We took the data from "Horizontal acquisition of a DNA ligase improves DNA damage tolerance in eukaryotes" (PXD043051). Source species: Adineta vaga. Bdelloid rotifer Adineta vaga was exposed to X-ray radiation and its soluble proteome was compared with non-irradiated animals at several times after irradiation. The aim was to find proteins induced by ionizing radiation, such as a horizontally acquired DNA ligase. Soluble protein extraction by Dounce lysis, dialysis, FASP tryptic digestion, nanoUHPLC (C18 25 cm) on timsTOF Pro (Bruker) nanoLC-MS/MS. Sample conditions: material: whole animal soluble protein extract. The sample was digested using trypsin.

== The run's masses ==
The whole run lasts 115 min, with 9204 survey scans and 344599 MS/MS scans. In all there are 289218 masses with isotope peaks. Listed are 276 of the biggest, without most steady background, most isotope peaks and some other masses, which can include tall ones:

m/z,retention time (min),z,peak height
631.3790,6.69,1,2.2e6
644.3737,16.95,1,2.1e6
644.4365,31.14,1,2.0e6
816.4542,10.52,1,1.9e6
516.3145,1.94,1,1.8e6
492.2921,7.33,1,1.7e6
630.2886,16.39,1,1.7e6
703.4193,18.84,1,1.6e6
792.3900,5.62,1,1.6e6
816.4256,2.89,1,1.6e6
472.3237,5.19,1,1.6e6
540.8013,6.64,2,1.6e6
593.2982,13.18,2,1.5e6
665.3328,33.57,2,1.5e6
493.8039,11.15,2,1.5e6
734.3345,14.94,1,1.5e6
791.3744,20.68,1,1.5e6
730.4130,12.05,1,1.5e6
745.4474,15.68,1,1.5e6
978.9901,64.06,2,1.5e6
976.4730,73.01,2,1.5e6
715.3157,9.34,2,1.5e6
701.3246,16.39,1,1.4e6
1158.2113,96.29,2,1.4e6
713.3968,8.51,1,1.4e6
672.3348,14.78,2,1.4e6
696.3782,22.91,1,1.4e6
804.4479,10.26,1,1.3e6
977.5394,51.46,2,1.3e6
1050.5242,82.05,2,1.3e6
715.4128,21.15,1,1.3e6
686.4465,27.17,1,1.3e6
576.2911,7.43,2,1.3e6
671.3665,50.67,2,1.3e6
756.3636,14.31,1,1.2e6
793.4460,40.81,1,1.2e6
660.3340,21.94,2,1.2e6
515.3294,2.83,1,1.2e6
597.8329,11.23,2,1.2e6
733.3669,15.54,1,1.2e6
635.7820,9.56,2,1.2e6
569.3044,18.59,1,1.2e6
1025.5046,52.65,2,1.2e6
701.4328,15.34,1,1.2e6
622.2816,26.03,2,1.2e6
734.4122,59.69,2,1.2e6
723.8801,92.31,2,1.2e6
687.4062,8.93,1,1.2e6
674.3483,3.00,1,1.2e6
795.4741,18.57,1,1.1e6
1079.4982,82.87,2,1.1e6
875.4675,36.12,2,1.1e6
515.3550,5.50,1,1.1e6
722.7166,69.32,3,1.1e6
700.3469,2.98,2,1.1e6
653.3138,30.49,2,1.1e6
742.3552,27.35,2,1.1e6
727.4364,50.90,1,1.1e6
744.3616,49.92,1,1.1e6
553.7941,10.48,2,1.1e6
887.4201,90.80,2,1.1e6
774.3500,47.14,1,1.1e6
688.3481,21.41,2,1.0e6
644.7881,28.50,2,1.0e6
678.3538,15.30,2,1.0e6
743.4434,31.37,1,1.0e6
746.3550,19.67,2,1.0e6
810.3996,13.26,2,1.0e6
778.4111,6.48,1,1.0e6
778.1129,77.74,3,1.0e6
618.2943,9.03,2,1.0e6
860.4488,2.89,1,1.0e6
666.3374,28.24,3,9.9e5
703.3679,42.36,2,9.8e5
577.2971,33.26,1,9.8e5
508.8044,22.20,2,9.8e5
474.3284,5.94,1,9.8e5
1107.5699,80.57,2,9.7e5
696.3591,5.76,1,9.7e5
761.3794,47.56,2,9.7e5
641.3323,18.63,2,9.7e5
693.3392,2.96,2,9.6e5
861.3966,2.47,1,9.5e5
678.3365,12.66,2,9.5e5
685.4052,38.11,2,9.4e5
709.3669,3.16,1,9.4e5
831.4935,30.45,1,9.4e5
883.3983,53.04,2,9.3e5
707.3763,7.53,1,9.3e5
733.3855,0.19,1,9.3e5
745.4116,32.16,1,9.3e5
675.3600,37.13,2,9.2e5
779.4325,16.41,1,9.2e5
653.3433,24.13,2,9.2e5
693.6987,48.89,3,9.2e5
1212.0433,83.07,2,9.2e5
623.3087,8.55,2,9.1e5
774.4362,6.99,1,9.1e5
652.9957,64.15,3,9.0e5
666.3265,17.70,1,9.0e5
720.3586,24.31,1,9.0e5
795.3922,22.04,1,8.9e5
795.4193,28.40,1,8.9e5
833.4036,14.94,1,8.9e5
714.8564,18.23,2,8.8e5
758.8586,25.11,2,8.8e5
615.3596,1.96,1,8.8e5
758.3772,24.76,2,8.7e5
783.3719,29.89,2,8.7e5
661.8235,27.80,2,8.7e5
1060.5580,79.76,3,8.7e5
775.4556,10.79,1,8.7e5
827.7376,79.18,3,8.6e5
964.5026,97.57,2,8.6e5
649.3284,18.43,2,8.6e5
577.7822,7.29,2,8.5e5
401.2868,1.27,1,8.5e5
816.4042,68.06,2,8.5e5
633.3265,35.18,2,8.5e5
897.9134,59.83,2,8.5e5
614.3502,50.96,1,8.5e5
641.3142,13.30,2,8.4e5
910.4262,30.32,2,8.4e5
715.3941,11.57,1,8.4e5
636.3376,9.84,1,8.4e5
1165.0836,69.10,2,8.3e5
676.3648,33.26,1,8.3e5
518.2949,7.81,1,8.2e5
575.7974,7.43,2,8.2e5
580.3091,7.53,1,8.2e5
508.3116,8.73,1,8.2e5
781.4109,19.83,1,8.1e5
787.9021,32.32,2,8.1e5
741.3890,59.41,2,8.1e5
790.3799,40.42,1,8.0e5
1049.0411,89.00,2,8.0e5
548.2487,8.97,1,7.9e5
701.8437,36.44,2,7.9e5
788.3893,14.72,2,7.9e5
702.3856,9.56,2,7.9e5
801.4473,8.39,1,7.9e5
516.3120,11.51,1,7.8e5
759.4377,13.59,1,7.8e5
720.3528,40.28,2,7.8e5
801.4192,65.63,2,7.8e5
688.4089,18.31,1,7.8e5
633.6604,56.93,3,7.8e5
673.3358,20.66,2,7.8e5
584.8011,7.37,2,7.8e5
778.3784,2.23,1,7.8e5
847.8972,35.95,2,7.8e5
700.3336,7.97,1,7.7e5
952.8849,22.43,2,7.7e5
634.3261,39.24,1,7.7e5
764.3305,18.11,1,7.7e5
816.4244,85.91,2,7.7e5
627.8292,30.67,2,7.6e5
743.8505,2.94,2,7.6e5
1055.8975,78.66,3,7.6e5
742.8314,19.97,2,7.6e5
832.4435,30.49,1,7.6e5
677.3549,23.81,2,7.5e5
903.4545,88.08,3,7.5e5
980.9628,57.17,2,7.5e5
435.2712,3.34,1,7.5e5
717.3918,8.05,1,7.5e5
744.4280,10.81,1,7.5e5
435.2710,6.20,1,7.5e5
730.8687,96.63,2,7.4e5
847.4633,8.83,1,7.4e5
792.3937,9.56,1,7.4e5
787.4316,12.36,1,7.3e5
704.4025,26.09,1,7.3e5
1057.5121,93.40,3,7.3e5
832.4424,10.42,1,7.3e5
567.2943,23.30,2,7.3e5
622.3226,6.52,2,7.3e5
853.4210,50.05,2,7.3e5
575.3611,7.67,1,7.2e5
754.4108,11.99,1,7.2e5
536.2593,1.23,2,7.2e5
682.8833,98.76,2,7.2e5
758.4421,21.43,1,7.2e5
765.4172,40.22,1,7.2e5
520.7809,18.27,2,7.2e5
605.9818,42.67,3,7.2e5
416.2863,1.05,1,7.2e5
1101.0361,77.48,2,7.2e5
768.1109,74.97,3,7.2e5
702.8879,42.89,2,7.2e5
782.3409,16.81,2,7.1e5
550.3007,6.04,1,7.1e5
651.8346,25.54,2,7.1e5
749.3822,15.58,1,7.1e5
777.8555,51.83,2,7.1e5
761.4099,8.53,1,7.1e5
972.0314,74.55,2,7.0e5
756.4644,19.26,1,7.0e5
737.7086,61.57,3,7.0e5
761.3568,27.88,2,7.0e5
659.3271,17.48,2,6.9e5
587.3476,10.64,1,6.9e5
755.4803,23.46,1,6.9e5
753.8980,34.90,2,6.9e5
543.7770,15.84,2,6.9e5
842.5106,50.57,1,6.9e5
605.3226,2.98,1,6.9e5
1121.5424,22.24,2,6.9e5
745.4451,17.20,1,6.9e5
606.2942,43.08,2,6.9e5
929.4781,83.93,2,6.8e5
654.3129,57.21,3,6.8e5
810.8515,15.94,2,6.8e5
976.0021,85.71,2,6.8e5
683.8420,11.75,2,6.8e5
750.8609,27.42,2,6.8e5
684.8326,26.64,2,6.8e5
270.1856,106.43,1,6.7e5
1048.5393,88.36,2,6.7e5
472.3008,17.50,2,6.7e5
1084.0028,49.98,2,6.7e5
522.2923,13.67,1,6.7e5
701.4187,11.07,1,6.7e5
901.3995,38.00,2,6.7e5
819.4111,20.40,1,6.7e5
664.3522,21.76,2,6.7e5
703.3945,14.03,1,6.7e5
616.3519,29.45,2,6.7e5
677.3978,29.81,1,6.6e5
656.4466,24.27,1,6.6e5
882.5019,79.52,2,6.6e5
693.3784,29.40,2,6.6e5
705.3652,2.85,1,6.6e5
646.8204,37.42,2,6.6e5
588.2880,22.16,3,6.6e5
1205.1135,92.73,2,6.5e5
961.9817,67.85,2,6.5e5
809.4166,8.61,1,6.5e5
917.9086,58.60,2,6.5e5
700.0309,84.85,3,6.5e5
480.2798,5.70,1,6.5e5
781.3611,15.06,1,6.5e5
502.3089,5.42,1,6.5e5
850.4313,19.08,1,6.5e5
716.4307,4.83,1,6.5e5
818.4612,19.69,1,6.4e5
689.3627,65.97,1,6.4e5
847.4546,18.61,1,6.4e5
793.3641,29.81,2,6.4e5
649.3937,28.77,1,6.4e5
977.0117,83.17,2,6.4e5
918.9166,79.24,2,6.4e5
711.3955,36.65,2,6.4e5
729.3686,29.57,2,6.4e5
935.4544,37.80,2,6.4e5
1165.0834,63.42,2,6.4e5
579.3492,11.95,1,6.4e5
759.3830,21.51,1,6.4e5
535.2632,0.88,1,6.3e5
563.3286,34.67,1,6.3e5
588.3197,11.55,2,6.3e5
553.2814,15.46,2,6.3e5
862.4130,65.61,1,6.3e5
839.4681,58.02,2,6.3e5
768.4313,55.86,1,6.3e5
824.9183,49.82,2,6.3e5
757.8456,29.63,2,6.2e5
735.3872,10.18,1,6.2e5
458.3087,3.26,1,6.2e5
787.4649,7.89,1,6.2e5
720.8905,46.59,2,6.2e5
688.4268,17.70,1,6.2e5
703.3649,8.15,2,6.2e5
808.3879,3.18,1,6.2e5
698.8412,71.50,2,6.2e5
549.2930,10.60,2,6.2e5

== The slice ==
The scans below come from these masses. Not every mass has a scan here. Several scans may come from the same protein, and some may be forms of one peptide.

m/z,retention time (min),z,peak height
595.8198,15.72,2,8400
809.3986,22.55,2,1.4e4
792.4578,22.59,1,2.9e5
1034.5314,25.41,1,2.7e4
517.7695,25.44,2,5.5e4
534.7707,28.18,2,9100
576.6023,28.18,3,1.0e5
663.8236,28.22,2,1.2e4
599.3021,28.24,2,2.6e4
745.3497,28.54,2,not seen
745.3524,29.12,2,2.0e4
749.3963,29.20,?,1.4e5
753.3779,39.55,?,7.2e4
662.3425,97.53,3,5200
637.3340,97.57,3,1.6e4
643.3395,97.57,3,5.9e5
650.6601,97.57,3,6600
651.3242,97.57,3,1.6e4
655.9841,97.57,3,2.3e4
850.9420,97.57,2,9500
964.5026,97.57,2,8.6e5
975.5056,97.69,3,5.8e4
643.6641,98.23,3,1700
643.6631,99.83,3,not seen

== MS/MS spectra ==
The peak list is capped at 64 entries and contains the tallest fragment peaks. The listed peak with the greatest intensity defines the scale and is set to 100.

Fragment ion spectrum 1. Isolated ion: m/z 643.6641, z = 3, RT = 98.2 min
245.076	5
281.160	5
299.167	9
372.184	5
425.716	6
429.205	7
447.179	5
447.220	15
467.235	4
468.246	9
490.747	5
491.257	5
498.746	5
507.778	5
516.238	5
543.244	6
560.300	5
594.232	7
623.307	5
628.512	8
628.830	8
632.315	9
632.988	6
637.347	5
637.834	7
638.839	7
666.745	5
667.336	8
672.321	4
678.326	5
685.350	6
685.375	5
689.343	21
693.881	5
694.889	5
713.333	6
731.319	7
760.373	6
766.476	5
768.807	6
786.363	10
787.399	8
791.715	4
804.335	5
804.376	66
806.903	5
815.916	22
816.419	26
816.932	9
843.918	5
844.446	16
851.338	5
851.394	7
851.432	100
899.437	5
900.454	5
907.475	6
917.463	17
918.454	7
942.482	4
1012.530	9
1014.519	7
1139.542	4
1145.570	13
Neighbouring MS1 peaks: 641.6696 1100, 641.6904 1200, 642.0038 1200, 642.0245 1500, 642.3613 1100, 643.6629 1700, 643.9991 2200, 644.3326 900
Ranked matches:
1. NLADEIKDLIDQ(+0.98)LGEGGK (confidence 99%)
Protein: Myosin heavy chain (EDS130_LOCUS17796, A0A814KYG7, Adineta ricciae)
Annotation: 245.076: internal DE | 281.160: b3-H2O | 299.167: b3 | 372.184: y4-H2O | 429.205: y5-H2O | 447.220: y5 | 543.244: b5 | 560.300: y6 | 628.830: y12-NH3(2+) | 637.347: y12(2+) | 672.321: y7-NH3 | 685.350: b12(2+) | 685.375: y13-NH3(2+) | 689.343: y7 | 693.881: y13(2+) | 786.363: y8-H2O | 804.376: y8 | 806.903: y15-H2O(2+) | 815.916: y15(2+) | 816.419: y15(2+) isotope | 851.432: y16(2+) | 899.437: b8 | 917.463: y9 | 1012.530: b9 | 1145.570: y11

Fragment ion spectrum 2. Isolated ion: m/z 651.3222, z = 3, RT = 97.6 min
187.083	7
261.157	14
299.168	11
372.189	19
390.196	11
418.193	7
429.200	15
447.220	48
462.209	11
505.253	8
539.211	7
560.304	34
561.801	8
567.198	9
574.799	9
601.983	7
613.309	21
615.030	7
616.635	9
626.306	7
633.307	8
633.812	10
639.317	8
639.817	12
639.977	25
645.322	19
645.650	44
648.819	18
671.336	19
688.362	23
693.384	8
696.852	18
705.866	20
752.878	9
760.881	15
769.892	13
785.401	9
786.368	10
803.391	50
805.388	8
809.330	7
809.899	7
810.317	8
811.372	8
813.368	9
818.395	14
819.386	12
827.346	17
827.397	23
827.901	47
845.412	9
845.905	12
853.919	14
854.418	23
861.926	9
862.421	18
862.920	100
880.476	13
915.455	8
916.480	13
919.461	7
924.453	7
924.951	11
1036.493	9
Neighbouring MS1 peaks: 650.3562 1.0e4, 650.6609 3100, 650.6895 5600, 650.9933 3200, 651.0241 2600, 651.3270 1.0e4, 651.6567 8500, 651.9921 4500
Relative to scan 1, the neutral mass is about 22.97 Da heavier. The peaks in common include scan 1's b3, y5 and y6. Shifted by that mass, divided by the ion's charge: that scan's y12(2+) to 648.819, y15(2+) to 827.397, y16(2+) to 862.920.
Ranked matches:
1. NLADEIKDLIDQLGEGGK plus an aluminium ion in place of three protons (+23.958 Da), site not determined (confidence 90%)
Protein: Myosin heavy chain (EDS130_LOCUS17796, A0A814KYG7, Adineta ricciae)
Annotation: 261.157: y3 | 299.168: b3 | 372.189: y4-H2O | 390.196: y4 | 429.200: internal LADE | 447.220: y5 | 462.209: b8(2+) | 560.304: y6 | 613.309: y17(3+) | 639.817: y12-H2O(2+) | 645.322: prec-H2O(3+) | 645.650: prec-NH3(3+) | 648.819: y12(2+) | 671.336: y7-NH3 | 688.362: y7 | 696.852: y13-NH3(2+) | 760.881: y14-H2O(2+) | 769.892: y14(2+) | 786.368: y8-NH3 | 803.391: y8 | 818.395: y15-H2O(2+) | 827.397: y15(2+) | 853.919: y16-H2O(2+) | 854.418: y16-NH3(2+) | 862.920: y16(2+) | 916.480: y9 | 919.461: y17(2+) | 1036.493: b9

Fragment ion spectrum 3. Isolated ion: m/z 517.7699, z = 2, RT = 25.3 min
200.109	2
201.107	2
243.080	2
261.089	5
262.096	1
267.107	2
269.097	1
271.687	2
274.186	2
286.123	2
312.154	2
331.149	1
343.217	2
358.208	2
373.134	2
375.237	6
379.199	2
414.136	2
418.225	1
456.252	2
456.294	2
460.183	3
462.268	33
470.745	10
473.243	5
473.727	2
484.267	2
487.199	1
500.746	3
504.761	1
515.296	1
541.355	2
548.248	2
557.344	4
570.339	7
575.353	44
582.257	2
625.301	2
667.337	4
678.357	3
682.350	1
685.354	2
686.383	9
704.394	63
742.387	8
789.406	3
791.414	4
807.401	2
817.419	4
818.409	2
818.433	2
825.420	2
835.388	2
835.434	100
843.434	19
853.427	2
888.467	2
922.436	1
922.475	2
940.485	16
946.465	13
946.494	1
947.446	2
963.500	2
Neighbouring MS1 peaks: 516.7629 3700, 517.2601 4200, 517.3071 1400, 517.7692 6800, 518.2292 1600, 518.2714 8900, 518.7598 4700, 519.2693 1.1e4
Ranked matches:
1. AQMELSTVR (confidence 99%)
Protein: Myosin heavy chain (EDS130_LOCUS17796, A0A814KYG7, Adineta ricciae)
Annotation: 243.080: internal ME-H2O | 261.089: internal ME | 274.186: y2 | 331.149: b3 | 358.208: y3-NH3 | 375.237: y3 | 418.225: y7(2+) | 460.183: b4 | 462.268: y4 | 473.243: y8-H2O(2+) | 473.727: y8-NH3(2+) | 557.344: y5-H2O | 575.353: y5 | 686.383: y6-H2O | 704.394: y6 | 817.419: y7-H2O | 818.409: y7-NH3 | 835.434: y7 | 946.465: y8-NH3 | 963.500: y8

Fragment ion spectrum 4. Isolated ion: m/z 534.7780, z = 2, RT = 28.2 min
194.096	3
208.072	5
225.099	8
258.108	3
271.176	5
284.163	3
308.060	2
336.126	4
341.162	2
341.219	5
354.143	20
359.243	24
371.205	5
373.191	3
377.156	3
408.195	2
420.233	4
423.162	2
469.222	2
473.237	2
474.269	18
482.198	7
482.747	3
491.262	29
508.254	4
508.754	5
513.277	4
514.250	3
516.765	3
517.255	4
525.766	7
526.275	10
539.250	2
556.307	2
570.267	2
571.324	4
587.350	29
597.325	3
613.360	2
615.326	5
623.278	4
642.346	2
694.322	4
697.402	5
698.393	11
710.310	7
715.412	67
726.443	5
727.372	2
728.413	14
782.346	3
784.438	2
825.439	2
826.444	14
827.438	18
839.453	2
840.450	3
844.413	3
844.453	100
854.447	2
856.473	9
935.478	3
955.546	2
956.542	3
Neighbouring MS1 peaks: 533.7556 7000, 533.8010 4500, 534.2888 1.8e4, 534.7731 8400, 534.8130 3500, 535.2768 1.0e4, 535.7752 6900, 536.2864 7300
Ranked matches:
1. SHEQIDALR (confidence 99%)
Protein: Myosin heavy chain (EDS130_LOCUS17796, A0A814KYG7, Adineta ricciae)
Annotation: 225.099: b2 | 258.108: internal EQ | 271.176: y2-NH3 | 336.126: b3-H2O | 354.143: b3 | 359.243: y3 | 474.269: y4 | 482.198: b4 | 482.747: y8-NH3(2+) | 491.262: y8(2+) | 508.254: internal HEQI | 525.766: prec-H2O(2+) | 587.350: y5 | 697.402: y6-H2O | 698.393: y6-NH3 | 710.310: b6 | 715.412: y6 | 826.444: y7-H2O | 827.438: y7-NH3 | 844.453: y7

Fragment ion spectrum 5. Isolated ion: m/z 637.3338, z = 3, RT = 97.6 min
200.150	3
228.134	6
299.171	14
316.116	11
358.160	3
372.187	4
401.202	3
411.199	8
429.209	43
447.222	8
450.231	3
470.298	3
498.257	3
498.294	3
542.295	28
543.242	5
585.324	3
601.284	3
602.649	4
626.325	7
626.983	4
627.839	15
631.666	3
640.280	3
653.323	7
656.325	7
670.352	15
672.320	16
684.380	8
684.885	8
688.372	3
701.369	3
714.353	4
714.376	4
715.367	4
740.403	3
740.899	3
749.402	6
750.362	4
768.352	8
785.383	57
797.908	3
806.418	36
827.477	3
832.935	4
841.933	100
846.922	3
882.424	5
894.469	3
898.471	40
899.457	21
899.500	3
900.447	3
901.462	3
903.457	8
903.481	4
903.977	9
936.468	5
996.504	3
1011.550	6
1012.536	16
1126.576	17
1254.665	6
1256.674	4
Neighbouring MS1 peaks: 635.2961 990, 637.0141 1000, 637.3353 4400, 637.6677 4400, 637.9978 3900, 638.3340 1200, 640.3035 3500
Ranked matches: no peptide assigned

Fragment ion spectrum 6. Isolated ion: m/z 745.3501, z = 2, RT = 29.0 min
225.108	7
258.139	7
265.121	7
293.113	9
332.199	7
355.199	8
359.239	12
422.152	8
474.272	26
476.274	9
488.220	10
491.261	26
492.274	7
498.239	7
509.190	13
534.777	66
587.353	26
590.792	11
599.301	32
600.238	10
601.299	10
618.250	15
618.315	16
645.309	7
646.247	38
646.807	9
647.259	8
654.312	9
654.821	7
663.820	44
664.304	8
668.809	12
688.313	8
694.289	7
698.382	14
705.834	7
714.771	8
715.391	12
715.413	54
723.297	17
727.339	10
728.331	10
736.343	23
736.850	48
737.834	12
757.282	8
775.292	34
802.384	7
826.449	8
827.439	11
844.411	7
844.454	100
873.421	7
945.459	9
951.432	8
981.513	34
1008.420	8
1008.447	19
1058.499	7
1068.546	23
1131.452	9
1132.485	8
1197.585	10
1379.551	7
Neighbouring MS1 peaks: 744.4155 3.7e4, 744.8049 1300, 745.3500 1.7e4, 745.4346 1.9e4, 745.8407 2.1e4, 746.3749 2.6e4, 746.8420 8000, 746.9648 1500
Against scan 4, this peptide measures about 421.14 Da heavier. The peaks in common include that scan's y3, y4, y5, y6, y7 and y8(2+). Moved by the same mass: scan 4's b2 to 646.247 (b5 here), b3 to 775.292 (b6 here), b6 to 1131.452 (b9 here).
Ranked matches:
1. YEESHEQIDALR (confidence 99%)
Protein: Myosin heavy chain (EDS130_LOCUS17796, A0A814KYG7, Adineta ricciae)
Annotation: 265.121: a2 | 293.113: b2 | 359.239: y3 | 422.152: b3 | 474.272: y4 | 491.261: y8(2+) | 509.190: b4 | 534.777: y9(2+) | 587.353: y5 | 590.792: y10-NH3(2+) | 599.301: y10(2+) | 618.250: a5 | 646.247: b5 | 654.821: y11-H2O(2+) | 663.820: y11(2+) | 698.382: y6-NH3 | 715.413: y6 | 736.343: prec-H2O(2+) | 757.282: b6-H2O | 775.292: b6 | 826.449: y7-H2O | 844.454: y7 | 981.513: y8 | 1068.546: y9 | 1131.452: b9 | 1197.585: y10

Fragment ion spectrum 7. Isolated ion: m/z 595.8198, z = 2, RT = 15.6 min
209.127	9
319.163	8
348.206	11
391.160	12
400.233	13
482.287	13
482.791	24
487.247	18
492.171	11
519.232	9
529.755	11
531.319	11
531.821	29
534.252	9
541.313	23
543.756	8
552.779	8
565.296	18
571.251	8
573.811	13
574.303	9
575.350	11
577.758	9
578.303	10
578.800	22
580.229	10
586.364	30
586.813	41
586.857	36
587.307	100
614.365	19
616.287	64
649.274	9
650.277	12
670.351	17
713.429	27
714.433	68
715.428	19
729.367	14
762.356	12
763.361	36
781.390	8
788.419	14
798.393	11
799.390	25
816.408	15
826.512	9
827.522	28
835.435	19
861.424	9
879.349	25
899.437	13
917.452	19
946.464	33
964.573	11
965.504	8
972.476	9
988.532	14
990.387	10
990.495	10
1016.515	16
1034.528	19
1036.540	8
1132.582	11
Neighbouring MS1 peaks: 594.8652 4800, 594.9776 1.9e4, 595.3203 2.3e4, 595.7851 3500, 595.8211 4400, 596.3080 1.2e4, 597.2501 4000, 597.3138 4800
Relative to scan 3, the neutral mass is about 156.10 Da heavier. The peaks in common include that scan's y5 and y7. Shifted by that mass: scan 3's b3 to 487.247 (b4 here), b4 to 616.287 (b5 here).
Ranked matches:
1. RAQMELSTVR (confidence 99%)
Protein: Myosin heavy chain (EDS130_LOCUS17796, A0A814KYG7, Adineta ricciae)
Annotation: 487.247: b4 | 575.350: y5 | 586.813: prec-H2O(2+) | 587.307: prec-NH3(2+) | 616.287: b5 | 729.367: b6 | 798.393: b7-H2O | 799.390: b7-NH3 | 816.408: b7 | 835.435: y7 | 899.437: b8-H2O | 917.452: b8 | 946.464: y8-NH3 | 988.532: a9 | 1016.515: b9 | 1034.528: y9

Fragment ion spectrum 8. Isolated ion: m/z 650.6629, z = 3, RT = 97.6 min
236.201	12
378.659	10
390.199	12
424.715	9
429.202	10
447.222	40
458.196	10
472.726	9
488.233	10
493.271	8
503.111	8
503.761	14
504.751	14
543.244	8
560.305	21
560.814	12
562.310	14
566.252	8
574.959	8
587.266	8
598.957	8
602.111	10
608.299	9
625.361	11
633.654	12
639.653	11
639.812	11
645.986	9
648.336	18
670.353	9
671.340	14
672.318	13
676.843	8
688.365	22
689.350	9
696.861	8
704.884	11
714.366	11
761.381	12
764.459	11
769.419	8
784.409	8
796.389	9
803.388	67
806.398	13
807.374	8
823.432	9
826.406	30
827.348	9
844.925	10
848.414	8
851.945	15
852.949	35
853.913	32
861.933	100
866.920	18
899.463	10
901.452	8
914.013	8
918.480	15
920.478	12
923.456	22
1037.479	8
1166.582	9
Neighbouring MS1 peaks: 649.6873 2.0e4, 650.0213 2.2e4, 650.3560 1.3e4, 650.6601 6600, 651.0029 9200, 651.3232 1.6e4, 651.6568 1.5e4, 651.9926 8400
Compared with scan 2, this peptide measures about 1.98 Da lighter. Shared peaks include scan 2's y4, y5, y6 and y7. Shifted by that mass, divided by the ion's charge: that scan's y15(2+) to 826.406, y16(2+) to 861.933, y17(2+) to 918.480.
Ranked matches:
1. NLADEIKDLIDQLGEGGK + a sodium ion in place of a proton (+21.982 Da) (site open) (confidence 90%)
Protein: Myosin heavy chain (EDS130_LOCUS17796, A0A814KYG7, Adineta ricciae)
Annotation: 390.199: y4 | 429.202: internal LADE | 447.222: y5 | 543.244: b5 | 560.305: y6 | 574.959: y16(3+) | 670.353: y7-H2O | 671.340: y7-NH3 | 688.365: y7 | 784.409: b7 | 807.374: y8-H2O | 826.406: y15(2+) | 861.933: y16(2+) | 899.463: b8 | 918.480: y17(2+) | 1166.582: y11

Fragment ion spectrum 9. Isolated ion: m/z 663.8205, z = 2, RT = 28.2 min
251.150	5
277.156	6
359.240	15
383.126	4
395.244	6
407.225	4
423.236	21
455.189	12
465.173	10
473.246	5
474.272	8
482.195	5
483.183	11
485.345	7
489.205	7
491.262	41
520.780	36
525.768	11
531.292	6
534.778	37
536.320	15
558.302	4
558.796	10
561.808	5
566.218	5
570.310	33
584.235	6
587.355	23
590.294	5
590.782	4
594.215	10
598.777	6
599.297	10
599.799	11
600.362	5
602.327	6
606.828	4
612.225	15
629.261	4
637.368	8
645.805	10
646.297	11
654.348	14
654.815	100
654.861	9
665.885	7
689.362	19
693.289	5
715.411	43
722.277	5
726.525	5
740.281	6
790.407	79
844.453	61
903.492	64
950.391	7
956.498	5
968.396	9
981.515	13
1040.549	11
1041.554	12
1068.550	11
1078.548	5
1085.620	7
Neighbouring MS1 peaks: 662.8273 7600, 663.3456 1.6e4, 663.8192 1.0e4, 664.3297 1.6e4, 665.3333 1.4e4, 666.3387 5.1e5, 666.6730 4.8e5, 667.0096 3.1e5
Compared with scan 6, the neutral mass is about 163.06 Da lighter. The peaks in common include scan 6's y5, y6, y7, y8, y8(2+), y9, y9(2+) and y10(2+). Moved by the same mass: scan 6's b5 to 483.183 (b4 here), b6 to 612.225 (b5 here), b9 to 968.396 (b8 here).
Ranked matches:
1. EESHEQIDALR (confidence 99%)
Protein: Myosin heavy chain (EDS130_LOCUS17796, A0A814KYG7, Adineta ricciae)
Annotation: 359.240: y3 | 455.189: a4 | 465.173: b4-H2O | 474.272: y4 | 483.183: b4 | 491.262: y8(2+) | 525.768: y9-H2O(2+) | 534.778: y9(2+) | 584.235: a5 | 587.355: y5 | 590.294: y10-H2O(2+) | 590.782: y10-NH3(2+) | 594.215: b5-H2O | 599.297: y10(2+) | 599.799: y10(2+) isotope | 612.225: b5 | 654.815: prec-H2O(2+) | 715.411: y6 | 722.277: b6-H2O | 740.281: b6 | 844.453: y7 | 950.391: b8-H2O | 968.396: b8 | 981.515: y8 | 1068.550: y9

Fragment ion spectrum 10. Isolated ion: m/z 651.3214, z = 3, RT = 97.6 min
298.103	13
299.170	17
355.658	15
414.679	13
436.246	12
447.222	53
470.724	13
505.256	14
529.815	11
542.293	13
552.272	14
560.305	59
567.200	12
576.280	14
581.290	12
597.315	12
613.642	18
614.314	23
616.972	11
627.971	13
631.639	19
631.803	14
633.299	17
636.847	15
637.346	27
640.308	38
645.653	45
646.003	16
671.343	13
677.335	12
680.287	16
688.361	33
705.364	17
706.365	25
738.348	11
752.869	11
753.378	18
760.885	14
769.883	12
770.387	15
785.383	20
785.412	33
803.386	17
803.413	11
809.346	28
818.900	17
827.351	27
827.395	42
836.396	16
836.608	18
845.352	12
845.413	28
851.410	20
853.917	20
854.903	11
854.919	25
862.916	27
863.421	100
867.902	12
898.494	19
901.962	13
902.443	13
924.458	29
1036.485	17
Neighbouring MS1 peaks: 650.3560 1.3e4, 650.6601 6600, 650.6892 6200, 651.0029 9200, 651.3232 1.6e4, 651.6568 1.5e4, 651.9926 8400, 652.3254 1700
The same precursor as scan 2 and at about the same time. A modification may sit on another residue here, which would move the fragments between the two sites. The peaks in common include that scan's b3, y5, y6, y7, y14(2+), y15(2+) and y16(2+).
Ranked matches:
1. NLADEIKDLIDQLGEGGK plus an aluminium ion in place of three protons (+23.958 Da), site not determined (confidence 90%)
Protein: Myosin heavy chain (EDS130_LOCUS17796, A0A814KYG7, Adineta ricciae)
Annotation: 299.170: b3 | 447.222: y5 | 470.724: y9(2+) | 542.293: y6-H2O | 560.305: y6 | 640.308: y12-NH3(2+) | 645.653: prec-NH3(3+) | 671.343: y7-NH3 | 688.361: y7 | 705.364: y13(2+) | 753.378: b13(2+) | 760.885: y14-H2O(2+) | 769.883: y14(2+) | 770.387: y14(2+) isotope | 809.346: y8-H2O | 818.900: y15-NH3(2+) | 827.351: y8 | 827.395: y15(2+) | 853.917: y16-H2O(2+) | 862.916: y16(2+) | 1036.485: y10-NH3

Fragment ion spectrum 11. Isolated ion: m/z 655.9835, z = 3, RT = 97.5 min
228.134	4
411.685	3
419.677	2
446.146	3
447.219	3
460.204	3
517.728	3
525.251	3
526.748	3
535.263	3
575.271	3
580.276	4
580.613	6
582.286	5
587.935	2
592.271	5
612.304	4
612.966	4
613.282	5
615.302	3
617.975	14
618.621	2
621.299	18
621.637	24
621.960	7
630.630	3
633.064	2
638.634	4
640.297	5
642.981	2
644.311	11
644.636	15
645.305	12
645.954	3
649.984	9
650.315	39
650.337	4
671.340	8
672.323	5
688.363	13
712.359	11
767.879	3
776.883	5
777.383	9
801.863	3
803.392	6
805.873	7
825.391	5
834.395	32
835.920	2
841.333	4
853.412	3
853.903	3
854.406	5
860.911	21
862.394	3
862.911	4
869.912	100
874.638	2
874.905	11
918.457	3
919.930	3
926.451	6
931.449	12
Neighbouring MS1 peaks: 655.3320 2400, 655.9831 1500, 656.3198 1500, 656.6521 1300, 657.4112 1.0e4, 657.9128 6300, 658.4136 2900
Ranked matches: unknown

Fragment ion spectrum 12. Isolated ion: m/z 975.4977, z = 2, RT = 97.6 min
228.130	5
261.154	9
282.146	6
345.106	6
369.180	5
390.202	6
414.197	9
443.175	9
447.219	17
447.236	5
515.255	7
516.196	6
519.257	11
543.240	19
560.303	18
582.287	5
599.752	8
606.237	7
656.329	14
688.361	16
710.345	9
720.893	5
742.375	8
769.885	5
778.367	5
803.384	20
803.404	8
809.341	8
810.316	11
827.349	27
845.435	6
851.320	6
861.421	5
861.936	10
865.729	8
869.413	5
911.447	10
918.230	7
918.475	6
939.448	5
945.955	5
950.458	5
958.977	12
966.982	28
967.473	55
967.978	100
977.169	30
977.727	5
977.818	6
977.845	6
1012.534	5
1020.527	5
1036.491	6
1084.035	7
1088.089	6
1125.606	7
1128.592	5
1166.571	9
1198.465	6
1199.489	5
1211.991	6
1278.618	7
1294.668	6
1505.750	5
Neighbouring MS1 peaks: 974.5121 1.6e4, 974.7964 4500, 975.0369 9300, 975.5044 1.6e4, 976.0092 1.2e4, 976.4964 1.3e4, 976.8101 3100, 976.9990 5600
The same neutral mass as scan 8, in a different charge state and at about the same time. A modification may sit on another residue here, which would move the fragments between the two sites. Shared peaks include scan 8's b5, y4, y5, y6, y7, y11, y16(2+) and y17(2+).
Ranked matches:
1. NLADEIKDLIDQLGEGGK + a sodium ion in place of a proton (+21.982 Da) (site open) (confidence 90%)
Protein: Myosin heavy chain (EDS130_LOCUS17796, A0A814KYG7, Adineta ricciae)
Annotation: 228.130: b2 | 261.154: y3 | 282.146: b3-NH3 | 390.202: y4 | 414.197: b4 | 447.219: y5 | 543.240: b5 | 560.303: y6 | 656.329: b6 | 688.361: y7 | 803.384: y8 | 845.435: b15(2+) | 861.936: y16(2+) | 918.475: y17(2+) | 966.982: prec-NH3(2+) | 1012.534: y10-NH3 | 1166.571: y11 | 1294.668: y12

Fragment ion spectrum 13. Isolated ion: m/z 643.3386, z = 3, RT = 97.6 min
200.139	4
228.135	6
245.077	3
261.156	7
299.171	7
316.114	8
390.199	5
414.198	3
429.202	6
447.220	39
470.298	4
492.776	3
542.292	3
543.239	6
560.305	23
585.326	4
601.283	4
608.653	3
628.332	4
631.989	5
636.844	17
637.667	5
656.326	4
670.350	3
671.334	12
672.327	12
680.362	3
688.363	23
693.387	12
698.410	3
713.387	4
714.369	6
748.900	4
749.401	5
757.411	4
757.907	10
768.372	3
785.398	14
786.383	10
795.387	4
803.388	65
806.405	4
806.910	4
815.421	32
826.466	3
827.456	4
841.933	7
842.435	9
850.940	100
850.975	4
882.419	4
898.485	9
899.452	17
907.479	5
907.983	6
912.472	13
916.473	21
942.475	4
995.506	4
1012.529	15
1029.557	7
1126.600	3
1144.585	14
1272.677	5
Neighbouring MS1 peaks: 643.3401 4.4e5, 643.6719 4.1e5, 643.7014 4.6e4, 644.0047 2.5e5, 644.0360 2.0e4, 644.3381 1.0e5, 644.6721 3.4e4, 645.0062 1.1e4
Compared with scan 1, this peptide measures about 0.98 Da lighter. The peaks in common include scan 1's b3, b5, b8, b9, y5 and y6. Shifted by that mass, divided by the ion's charge: that scan's y7 to 688.363, y8 to 803.388, y9 to 916.473, y11 to 1144.585, y12(2+) to 636.844.
Ranked matches:
1. NLADEIKDLIDQLGEGGK (confidence 99%)
Protein: Myosin heavy chain (EDS130_LOCUS17796, A0A814KYG7, Adineta ricciae)
Annotation: 200.139: a2 | 228.135: b2 | 245.077: internal DE | 261.156: y3 | 299.171: b3 | 316.114: internal ADE | 390.199: y4 | 414.198: b4 | 429.202: internal LADE | 447.220: y5 | 470.298: internal IKDL | 542.292: y6-H2O | 543.239: b5 | 560.305: y6 | 628.332: y12-NH3(2+) | 636.844: y12(2+) | 637.667: prec-NH3(3+) | 656.326: b6 | 670.350: y7-H2O | 671.334: y7-NH3 | 688.363: y7 | 693.387: y13(2+) | 748.900: y14-H2O(2+) | 749.401: y14-NH3(2+) | 757.907: y14(2+) | 803.388: y8 | 806.910: y15-NH3(2+) | 815.421: y15(2+) | 841.933: y16-H2O(2+) | 842.435: y16-H2O(2+) isotope | 850.940: y16(2+) | 882.419: b8-NH3 | 898.485: y17-H2O(2+) | 899.452: b8 | 907.479: y17(2+) | 907.983: y17(2+) isotope | 916.473: y9 | 995.506: b9-NH3 | 1012.529: b9 | 1029.557: y10 | 1144.585: y11 | 1272.677: y12

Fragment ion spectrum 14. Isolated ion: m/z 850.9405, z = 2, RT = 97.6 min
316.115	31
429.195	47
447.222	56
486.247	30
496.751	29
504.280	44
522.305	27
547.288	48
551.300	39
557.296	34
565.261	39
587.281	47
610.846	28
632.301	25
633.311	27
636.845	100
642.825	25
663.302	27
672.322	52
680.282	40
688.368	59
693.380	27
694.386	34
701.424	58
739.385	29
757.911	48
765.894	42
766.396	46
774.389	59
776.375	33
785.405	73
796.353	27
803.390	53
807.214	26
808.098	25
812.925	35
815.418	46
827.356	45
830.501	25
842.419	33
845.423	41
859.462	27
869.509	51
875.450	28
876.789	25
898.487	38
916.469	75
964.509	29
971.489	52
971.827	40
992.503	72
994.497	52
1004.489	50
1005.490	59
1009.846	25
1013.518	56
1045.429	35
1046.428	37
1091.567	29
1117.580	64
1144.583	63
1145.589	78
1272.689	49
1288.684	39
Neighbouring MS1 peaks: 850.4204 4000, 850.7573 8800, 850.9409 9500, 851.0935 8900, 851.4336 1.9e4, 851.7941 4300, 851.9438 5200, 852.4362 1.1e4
Against scan 13, this peptide measures about 227.13 Da lighter. The two peak together, so the shorter may have broken off the longer in the ion source. Recurring here: scan 13's y8, y9, y11, y12, y12(2+), y13(2+), y14(2+) and y15(2+). Moved by the same mass: scan 13's b5 to 316.115 (b3 here), b6 to 429.195 (b4 here), b8 to 672.322 (b6 here), b9 to 785.405 (b7 here).
Ranked matches:
1. ADEIKDLIDQLGEGGK (confidence 99%)
Protein: Myosin heavy chain (EDS130_LOCUS17796, A0A814KYG7, Adineta ricciae)
Annotation: 316.115: b3 | 429.195: b4 | 447.222: y5 | 557.296: b5 | 636.845: y12(2+) | 672.322: b6 | 688.368: y7 | 693.380: y13(2+) | 757.911: y14(2+) | 785.405: b7 | 803.390: y8 | 815.418: y15(2+) | 842.419: prec-NH3(2+) | 898.487: b8 | 916.469: y9 | 1013.518: b9 | 1144.583: y11 | 1145.589: y11 isotope | 1272.689: y12

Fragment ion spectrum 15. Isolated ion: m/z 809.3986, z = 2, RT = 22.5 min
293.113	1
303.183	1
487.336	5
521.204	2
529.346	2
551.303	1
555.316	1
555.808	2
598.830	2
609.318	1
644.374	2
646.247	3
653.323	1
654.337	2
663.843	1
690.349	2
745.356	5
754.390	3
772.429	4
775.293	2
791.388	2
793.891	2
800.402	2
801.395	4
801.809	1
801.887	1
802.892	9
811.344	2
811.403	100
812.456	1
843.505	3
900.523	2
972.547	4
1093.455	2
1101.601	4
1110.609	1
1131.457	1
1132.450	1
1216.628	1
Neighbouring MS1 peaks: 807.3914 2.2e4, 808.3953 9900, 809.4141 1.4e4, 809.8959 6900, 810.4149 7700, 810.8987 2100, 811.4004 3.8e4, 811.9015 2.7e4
Against scan 6, this peptide measures about 128.10 Da heavier. Recurring here: that scan's b2, b5, b6 and b9. Shifted by that mass, divided by the ion's charge: that scan's y3 to 487.336 (y4 here), y6 to 843.505 (y7 here), y7 to 972.547 (y8 here), y8(2+) to 555.316 (y9(2+) here), y9(2+) to 598.830 (y10(2+) here).
Ranked matches:
1. YEESHEQIDALRK (confidence 90%)
Protein: Myosin heavy chain (EDS130_LOCUS17796, A0A814KYG7, Adineta ricciae)
Annotation: 293.113: b2 | 487.336: y4 | 555.316: y9(2+) | 598.830: y10(2+) | 646.247: b5 | 654.337: y11-H2O(2+) | 775.293: b6 | 800.402: prec-H2O(2+) | 843.505: y7 | 972.547: y8 | 1131.457: b9 | 1132.450: b9 isotope

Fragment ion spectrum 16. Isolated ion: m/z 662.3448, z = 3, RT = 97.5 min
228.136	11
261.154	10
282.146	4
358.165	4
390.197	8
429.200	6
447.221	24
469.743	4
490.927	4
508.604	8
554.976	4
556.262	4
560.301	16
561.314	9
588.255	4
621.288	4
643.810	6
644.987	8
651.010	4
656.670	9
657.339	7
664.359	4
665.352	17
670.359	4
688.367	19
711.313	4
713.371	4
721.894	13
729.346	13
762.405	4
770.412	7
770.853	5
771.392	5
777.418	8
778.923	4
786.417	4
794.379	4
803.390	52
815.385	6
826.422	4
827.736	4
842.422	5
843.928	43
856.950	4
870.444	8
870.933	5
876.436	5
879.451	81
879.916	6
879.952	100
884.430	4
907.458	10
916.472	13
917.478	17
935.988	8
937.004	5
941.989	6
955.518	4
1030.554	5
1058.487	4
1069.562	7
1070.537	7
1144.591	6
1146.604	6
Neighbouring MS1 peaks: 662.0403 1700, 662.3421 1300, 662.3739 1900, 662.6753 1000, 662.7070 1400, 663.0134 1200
Compared with scan 13, the neutral mass is about 57.02 Da heavier. The peaks in common include that scan's y3, y4, y5, y6, y7, y8, y9 and y11. Moved by the same mass, divided by the ion's charge: scan 13's b9 to 1069.562, y12(2+) to 665.352, y13(2+) to 721.894, y14(2+) to 786.417, y15(2+) to 843.928.
Ranked matches:
1. NLADEIK(+57.02)DLIDQLGEGGK (confidence 75%)
Protein: Myosin heavy chain (EDS130_LOCUS17796, A0A814KYG7, Adineta ricciae), if the peptide is right
Annotation: 228.136: b2 | 261.154: y3 | 282.146: b3-NH3 | 390.197: y4 | 429.200: internal LADE | 447.221: y5 | 560.301: y6 | 656.670: prec-NH3(3+) | 665.352: y12(2+) | 670.359: y7-H2O | 688.367: y7 | 713.371: b12(2+) | 721.894: y13(2+) | 777.418: y14-H2O(2+) | 786.417: y14(2+) | 803.390: y8 | 843.928: y15(2+) | 870.444: y16-H2O(2+) | 870.933: y16-NH3(2+) | 879.451: y16(2+) | 879.952: y16(2+) isotope | 916.472: y9 | 935.988: y17(2+) | 1069.562: b9 | 1144.591: y11

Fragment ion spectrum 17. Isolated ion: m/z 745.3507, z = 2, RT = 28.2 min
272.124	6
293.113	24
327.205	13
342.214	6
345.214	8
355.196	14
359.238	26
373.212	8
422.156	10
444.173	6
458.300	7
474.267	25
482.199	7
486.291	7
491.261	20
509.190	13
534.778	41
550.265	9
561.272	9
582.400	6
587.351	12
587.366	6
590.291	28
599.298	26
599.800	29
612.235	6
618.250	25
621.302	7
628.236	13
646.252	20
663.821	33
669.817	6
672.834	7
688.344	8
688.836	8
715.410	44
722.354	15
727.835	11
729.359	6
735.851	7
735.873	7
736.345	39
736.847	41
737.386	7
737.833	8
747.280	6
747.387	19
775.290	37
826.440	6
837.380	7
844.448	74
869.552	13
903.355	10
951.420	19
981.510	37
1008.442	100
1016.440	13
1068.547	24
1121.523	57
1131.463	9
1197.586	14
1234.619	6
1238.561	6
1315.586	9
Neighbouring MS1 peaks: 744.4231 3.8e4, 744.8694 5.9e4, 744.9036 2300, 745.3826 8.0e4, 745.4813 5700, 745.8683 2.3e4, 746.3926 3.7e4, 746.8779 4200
The same precursor as scan 6. Shared peaks include scan 6's y7, y8, y8(2+), y9, y9(2+), y10, y10(2+) and y11(2+).
Ranked matches:
1. YEESHEQIDALR (confidence 99%)
Protein: Myosin heavy chain (EDS130_LOCUS17796, A0A814KYG7, Adineta ricciae)
Annotation: 293.113: b2 | 342.214: y3-NH3 | 359.238: y3 | 422.156: b3 | 474.267: y4 | 482.199: internal SHEQ | 491.261: y8(2+) | 509.190: b4 | 534.778: y9(2+) | 587.351: y5 | 590.291: y10-H2O(2+) | 599.298: y10(2+) | 599.800: y10(2+) isotope | 618.250: a5 | 628.236: b5-H2O | 646.252: b5 | 663.821: y11(2+) | 715.410: y6 | 736.345: prec-H2O(2+) | 736.847: prec-NH3(2+) | 775.290: b6 | 826.440: y7-H2O | 844.448: y7 | 903.355: b7 | 981.510: y8 | 1016.440: b8 | 1068.547: y9 | 1131.463: b9 | 1197.586: y10 | 1315.586: b11

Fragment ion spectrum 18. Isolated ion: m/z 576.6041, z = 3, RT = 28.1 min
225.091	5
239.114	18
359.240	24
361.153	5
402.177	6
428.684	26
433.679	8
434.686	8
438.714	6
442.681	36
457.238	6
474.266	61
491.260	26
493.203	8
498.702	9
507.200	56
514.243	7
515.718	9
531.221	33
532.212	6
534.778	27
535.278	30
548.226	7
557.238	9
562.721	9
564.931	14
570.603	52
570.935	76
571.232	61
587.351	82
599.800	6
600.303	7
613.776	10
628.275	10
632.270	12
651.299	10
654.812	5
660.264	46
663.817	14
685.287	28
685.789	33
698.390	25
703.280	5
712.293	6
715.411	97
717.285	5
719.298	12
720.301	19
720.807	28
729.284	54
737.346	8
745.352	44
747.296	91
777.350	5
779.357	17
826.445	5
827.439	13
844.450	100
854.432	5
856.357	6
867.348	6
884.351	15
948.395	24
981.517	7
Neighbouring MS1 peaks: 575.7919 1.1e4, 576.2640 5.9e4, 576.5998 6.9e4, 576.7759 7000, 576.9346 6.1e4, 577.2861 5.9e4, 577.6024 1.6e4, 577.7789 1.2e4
Ranked matches: no peptide assigned

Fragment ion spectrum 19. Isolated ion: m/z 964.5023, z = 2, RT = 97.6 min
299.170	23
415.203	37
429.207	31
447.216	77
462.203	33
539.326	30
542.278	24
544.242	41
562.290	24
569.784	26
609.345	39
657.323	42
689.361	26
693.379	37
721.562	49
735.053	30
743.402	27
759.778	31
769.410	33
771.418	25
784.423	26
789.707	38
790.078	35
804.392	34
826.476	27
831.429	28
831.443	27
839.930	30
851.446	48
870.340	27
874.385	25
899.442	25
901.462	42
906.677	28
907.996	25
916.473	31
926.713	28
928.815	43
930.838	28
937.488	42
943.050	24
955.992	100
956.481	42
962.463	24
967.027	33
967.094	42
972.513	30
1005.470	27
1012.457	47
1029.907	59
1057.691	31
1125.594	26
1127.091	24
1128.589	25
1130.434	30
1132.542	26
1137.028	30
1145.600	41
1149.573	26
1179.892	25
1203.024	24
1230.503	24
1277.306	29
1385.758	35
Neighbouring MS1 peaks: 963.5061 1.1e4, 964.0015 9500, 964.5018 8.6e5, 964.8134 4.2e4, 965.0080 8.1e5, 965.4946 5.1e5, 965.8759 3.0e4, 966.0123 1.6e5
The same neutral mass as scan 13, in a different charge state and at about the same time. The peaks in common include that scan's b3, b8, y5, y9 and y13(2+).
Ranked matches:
1. NLADEIKDLIDQLGEGGK (confidence 90%)
Protein: Myosin heavy chain (EDS130_LOCUS17796, A0A814KYG7, Adineta ricciae)
Annotation: 299.170: b3 | 429.207: y5-H2O | 447.216: y5 | 693.379: y13(2+) | 784.423: b7 | 899.442: b8 | 916.473: y9 | 955.992: prec-NH3(2+) | 1125.594: b10 | 1385.758: y13

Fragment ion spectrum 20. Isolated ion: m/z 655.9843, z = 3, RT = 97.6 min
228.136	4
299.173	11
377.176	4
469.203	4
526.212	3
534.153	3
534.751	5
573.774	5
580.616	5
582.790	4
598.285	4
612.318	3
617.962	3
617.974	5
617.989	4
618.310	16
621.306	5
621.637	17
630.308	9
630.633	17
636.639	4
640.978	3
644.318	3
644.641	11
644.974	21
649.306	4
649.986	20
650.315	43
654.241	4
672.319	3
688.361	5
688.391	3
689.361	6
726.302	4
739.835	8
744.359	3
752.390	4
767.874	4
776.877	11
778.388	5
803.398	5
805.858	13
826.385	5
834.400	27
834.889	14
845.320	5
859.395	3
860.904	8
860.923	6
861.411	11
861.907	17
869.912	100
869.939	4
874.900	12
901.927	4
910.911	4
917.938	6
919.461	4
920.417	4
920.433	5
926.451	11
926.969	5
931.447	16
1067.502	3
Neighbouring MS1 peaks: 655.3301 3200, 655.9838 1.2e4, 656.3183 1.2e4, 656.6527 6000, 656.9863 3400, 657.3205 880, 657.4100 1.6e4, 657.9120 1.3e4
Ranked matches:
1. NLADEIKDLIDQLGEGGK + a calcium ion in place of two protons (+37.947 Da) (site open) (confidence 40%)
Protein: Myosin heavy chain (EDS130_LOCUS17796, A0A814KYG7, Adineta ricciae), if the peptide is right
Annotation: 228.136: b2 | 299.173: b3 | 469.203: y9-NH3(2+) | 526.212: b5-NH3 | 617.974: y17(3+) | 649.986: prec-H2O(3+) | 650.315: prec-NH3(3+) | 688.361: y7 | 767.874: y14-H2O(2+) | 776.877: y14(2+) | 834.400: y15(2+) | 860.904: y16-H2O(2+) | 861.411: y16-NH3(2+) | 861.907: y16-NH3(2+) isotope | 869.912: y16(2+) | 901.927: b17-NH3(2+) | 917.938: y17-NH3(2+) | 926.451: y17(2+) | 1067.502: y10

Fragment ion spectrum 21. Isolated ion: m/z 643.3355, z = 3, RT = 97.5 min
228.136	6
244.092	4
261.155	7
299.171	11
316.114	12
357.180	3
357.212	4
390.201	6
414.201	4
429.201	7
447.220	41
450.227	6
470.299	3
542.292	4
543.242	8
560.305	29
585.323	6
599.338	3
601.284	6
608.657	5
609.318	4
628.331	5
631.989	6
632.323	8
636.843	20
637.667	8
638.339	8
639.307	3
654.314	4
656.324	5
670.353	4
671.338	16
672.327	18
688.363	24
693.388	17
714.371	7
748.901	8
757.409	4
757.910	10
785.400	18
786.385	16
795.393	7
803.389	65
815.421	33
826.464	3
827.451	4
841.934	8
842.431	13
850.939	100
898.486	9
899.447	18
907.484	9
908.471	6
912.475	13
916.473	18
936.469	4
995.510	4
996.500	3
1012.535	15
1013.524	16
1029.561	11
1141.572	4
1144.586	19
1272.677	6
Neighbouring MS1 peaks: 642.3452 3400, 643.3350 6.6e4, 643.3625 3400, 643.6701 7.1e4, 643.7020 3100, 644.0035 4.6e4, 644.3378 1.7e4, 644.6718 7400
Same neutral mass as scan 19, at another charge and at about the same time. The peaks in common include that scan's b3, b8, y5, y9 and y13(2+).
Ranked matches:
1. NLADEIKDLIDQLGEGGK (confidence 99%)
Protein: Myosin heavy chain (EDS130_LOCUS17796, A0A814KYG7, Adineta ricciae)
Annotation: 228.136: b2 | 244.092: internal DQ | 261.155: y3 | 299.171: b3 | 316.114: internal ADE | 357.180: internal IDQ | 357.212: internal IKD | 390.201: y4 | 414.201: b4 | 429.201: internal LADE | 447.220: y5 | 450.227: b8(2+) | 470.299: internal IKDL | 542.292: y6-H2O | 543.242: b5 | 560.305: y6 | 628.331: y12-NH3(2+) | 636.843: y12(2+) | 637.667: prec-NH3(3+) | 639.307: b6-NH3 | 656.324: b6 | 670.353: y7-H2O | 671.338: y7-NH3 | 688.363: y7 | 693.388: y13(2+) | 748.901: y14-H2O(2+) | 757.910: y14(2+) | 803.389: y8 | 815.421: y15(2+) | 841.934: y16-H2O(2+) | 842.431: y16-NH3(2+) | 850.939: y16(2+) | 898.486: y17-H2O(2+) | 899.447: b8 | 907.484: y17(2+) | 916.473: y9 | 995.510: b9-NH3 | 1012.535: b9 | 1029.561: y10 | 1144.586: y11 | 1272.677: y12

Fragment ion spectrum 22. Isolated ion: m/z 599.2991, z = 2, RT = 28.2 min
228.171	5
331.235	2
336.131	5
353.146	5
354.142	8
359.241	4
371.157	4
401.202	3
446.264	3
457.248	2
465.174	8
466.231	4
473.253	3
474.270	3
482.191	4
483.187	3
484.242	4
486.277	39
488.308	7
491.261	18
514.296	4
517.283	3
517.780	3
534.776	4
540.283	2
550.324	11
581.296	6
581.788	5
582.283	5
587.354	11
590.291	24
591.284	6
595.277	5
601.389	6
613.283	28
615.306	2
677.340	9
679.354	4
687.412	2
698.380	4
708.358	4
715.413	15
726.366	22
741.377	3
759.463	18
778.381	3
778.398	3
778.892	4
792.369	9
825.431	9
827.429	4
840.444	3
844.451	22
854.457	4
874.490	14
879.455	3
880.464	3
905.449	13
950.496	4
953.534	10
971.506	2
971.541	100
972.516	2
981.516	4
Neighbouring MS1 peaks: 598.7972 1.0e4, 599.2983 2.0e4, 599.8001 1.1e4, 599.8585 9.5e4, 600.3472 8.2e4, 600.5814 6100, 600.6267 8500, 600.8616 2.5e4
Relative to scan 4, the neutral mass is about 129.04 Da heavier. Recurring here: that scan's y3, y4, y5, y6, y7 and y8(2+). Moved by the same mass: scan 4's b2 to 354.142 (b3 here), b3 to 483.187 (b4 here).
Ranked matches:
1. ESHEQIDALR (confidence 99%)
Protein: Myosin heavy chain (EDS130_LOCUS17796, A0A814KYG7, Adineta ricciae)
Annotation: 336.131: b3-H2O | 354.142: b3 | 359.241: y3 | 457.248: y4-NH3 | 465.174: b4-H2O | 474.270: y4 | 483.187: b4 | 491.261: y8(2+) | 534.776: y9(2+) | 587.354: y5 | 590.291: prec-H2O(2+) | 698.380: y6-NH3 | 715.413: y6 | 827.429: y7-NH3 | 844.451: y7 | 981.516: y8

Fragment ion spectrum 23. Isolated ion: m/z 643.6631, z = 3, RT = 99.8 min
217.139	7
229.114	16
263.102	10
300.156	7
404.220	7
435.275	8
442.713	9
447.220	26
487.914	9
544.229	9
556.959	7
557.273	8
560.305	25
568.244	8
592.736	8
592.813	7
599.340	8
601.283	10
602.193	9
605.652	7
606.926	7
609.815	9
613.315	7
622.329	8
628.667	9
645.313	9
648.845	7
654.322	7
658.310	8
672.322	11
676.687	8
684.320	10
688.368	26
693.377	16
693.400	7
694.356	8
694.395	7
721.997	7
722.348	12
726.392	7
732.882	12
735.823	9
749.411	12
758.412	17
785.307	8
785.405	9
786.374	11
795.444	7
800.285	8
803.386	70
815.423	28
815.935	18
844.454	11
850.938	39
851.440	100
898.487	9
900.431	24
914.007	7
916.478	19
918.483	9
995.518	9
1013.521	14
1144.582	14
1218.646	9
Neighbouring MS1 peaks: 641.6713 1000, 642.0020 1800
Compared with scan 13, the neutral mass is about 0.97 Da heavier. Shared peaks include scan 13's y6, y7, y8, y9, y11, y13(2+), y15(2+) and y16(2+). Shifted by that mass: scan 13's b2 to 229.114, b8 to 900.431, b9 to 1013.521.
Ranked matches:
1. N(+0.98)LADEIKDLIDQLGEGGK (confidence 95%)
Protein: Myosin heavy chain (EDS130_LOCUS17796, A0A814KYG7, Adineta ricciae)
Annotation: 229.114: b2 | 300.156: b3 | 447.220: y5 | 544.229: b5 | 560.305: y6 | 688.368: y7 | 693.377: y13(2+) | 732.882: b13-H2O(2+) | 785.405: b7 | 786.374: y8-NH3 | 803.386: y8 | 815.423: y15(2+) | 850.938: y16(2+) | 898.487: y17-H2O(2+) | 900.431: b8 | 916.478: y9 | 995.518: b9-H2O | 1013.521: b9 | 1144.582: y11

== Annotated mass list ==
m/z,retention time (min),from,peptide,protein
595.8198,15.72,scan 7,RAQMELSTVR,Myosin heavy chain (A0A814KYG7)
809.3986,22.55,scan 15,YEESHEQIDALRK,Myosin heavy chain (A0A814KYG7)
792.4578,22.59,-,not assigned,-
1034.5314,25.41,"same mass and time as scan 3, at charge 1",AQMELSTVR,Myosin heavy chain (A0A814KYG7)
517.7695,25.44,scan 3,AQMELSTVR,Myosin heavy chain (A0A814KYG7)
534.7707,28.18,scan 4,SHEQIDALR,Myosin heavy chain (A0A814KYG7)
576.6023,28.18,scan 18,not assigned,-
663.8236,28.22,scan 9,EESHEQIDALR,Myosin heavy chain (A0A814KYG7)
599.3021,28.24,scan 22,ESHEQIDALR,Myosin heavy chain (A0A814KYG7)
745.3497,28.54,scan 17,YEESHEQIDALR,Myosin heavy chain (A0A814KYG7)
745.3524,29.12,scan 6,YEESHEQIDALR,Myosin heavy chain (A0A814KYG7)
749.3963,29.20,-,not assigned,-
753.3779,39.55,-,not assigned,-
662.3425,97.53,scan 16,NLADEIK(+57.02)DLIDQLGEGGK (uncertain),"Myosin heavy chain (A0A814KYG7), if the peptide is right"
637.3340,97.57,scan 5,not assigned,-
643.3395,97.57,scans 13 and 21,NLADEIKDLIDQLGEGGK,Myosin heavy chain (A0A814KYG7)
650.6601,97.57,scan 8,"NLADEIKDLIDQLGEGGK and a sodium ion in place of a proton (+21.982 Da), position not fixed by the fragments",Myosin heavy chain (A0A814KYG7)
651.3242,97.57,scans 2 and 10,"NLADEIKDLIDQLGEGGK plus an aluminium ion in place of three protons (+23.958 Da), site not determined",Myosin heavy chain (A0A814KYG7)
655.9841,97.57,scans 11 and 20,"NLADEIKDLIDQLGEGGK and a calcium ion in place of two protons (+37.947 Da), position not fixed by the fragments (only a guess)","Myosin heavy chain (A0A814KYG7), if the peptide is right"
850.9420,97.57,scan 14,ADEIKDLIDQLGEGGK,Myosin heavy chain (A0A814KYG7)
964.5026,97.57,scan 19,NLADEIKDLIDQLGEGGK,Myosin heavy chain (A0A814KYG7)
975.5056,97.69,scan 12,NLADEIKDLIDQLGEGGK with a sodium ion in place of a proton (+21.982 Da) (unlocalised),Myosin heavy chain (A0A814KYG7)
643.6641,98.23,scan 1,NLADEIKDLIDQ(+0.98)LGEGGK,Myosin heavy chain (A0A814KYG7)
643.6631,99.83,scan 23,N(+0.98)LADEIKDLIDQLGEGGK,Myosin heavy chain (A0A814KYG7)

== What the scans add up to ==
- Scans 1, 2, 3, 4, 6, 7, 8, 9, 10, 12, 13, 14, 15, 17, 19, 21, 22 and 23: 9 peptides of Myosin heavy chain (EDS130_LOCUS17796, A0A814KYG7, Adineta ricciae). These scans cover residues 1838-1850, 1854-1871 and 1910-1919 of its 2309 residues. Scans 16 and 20 may belong here too.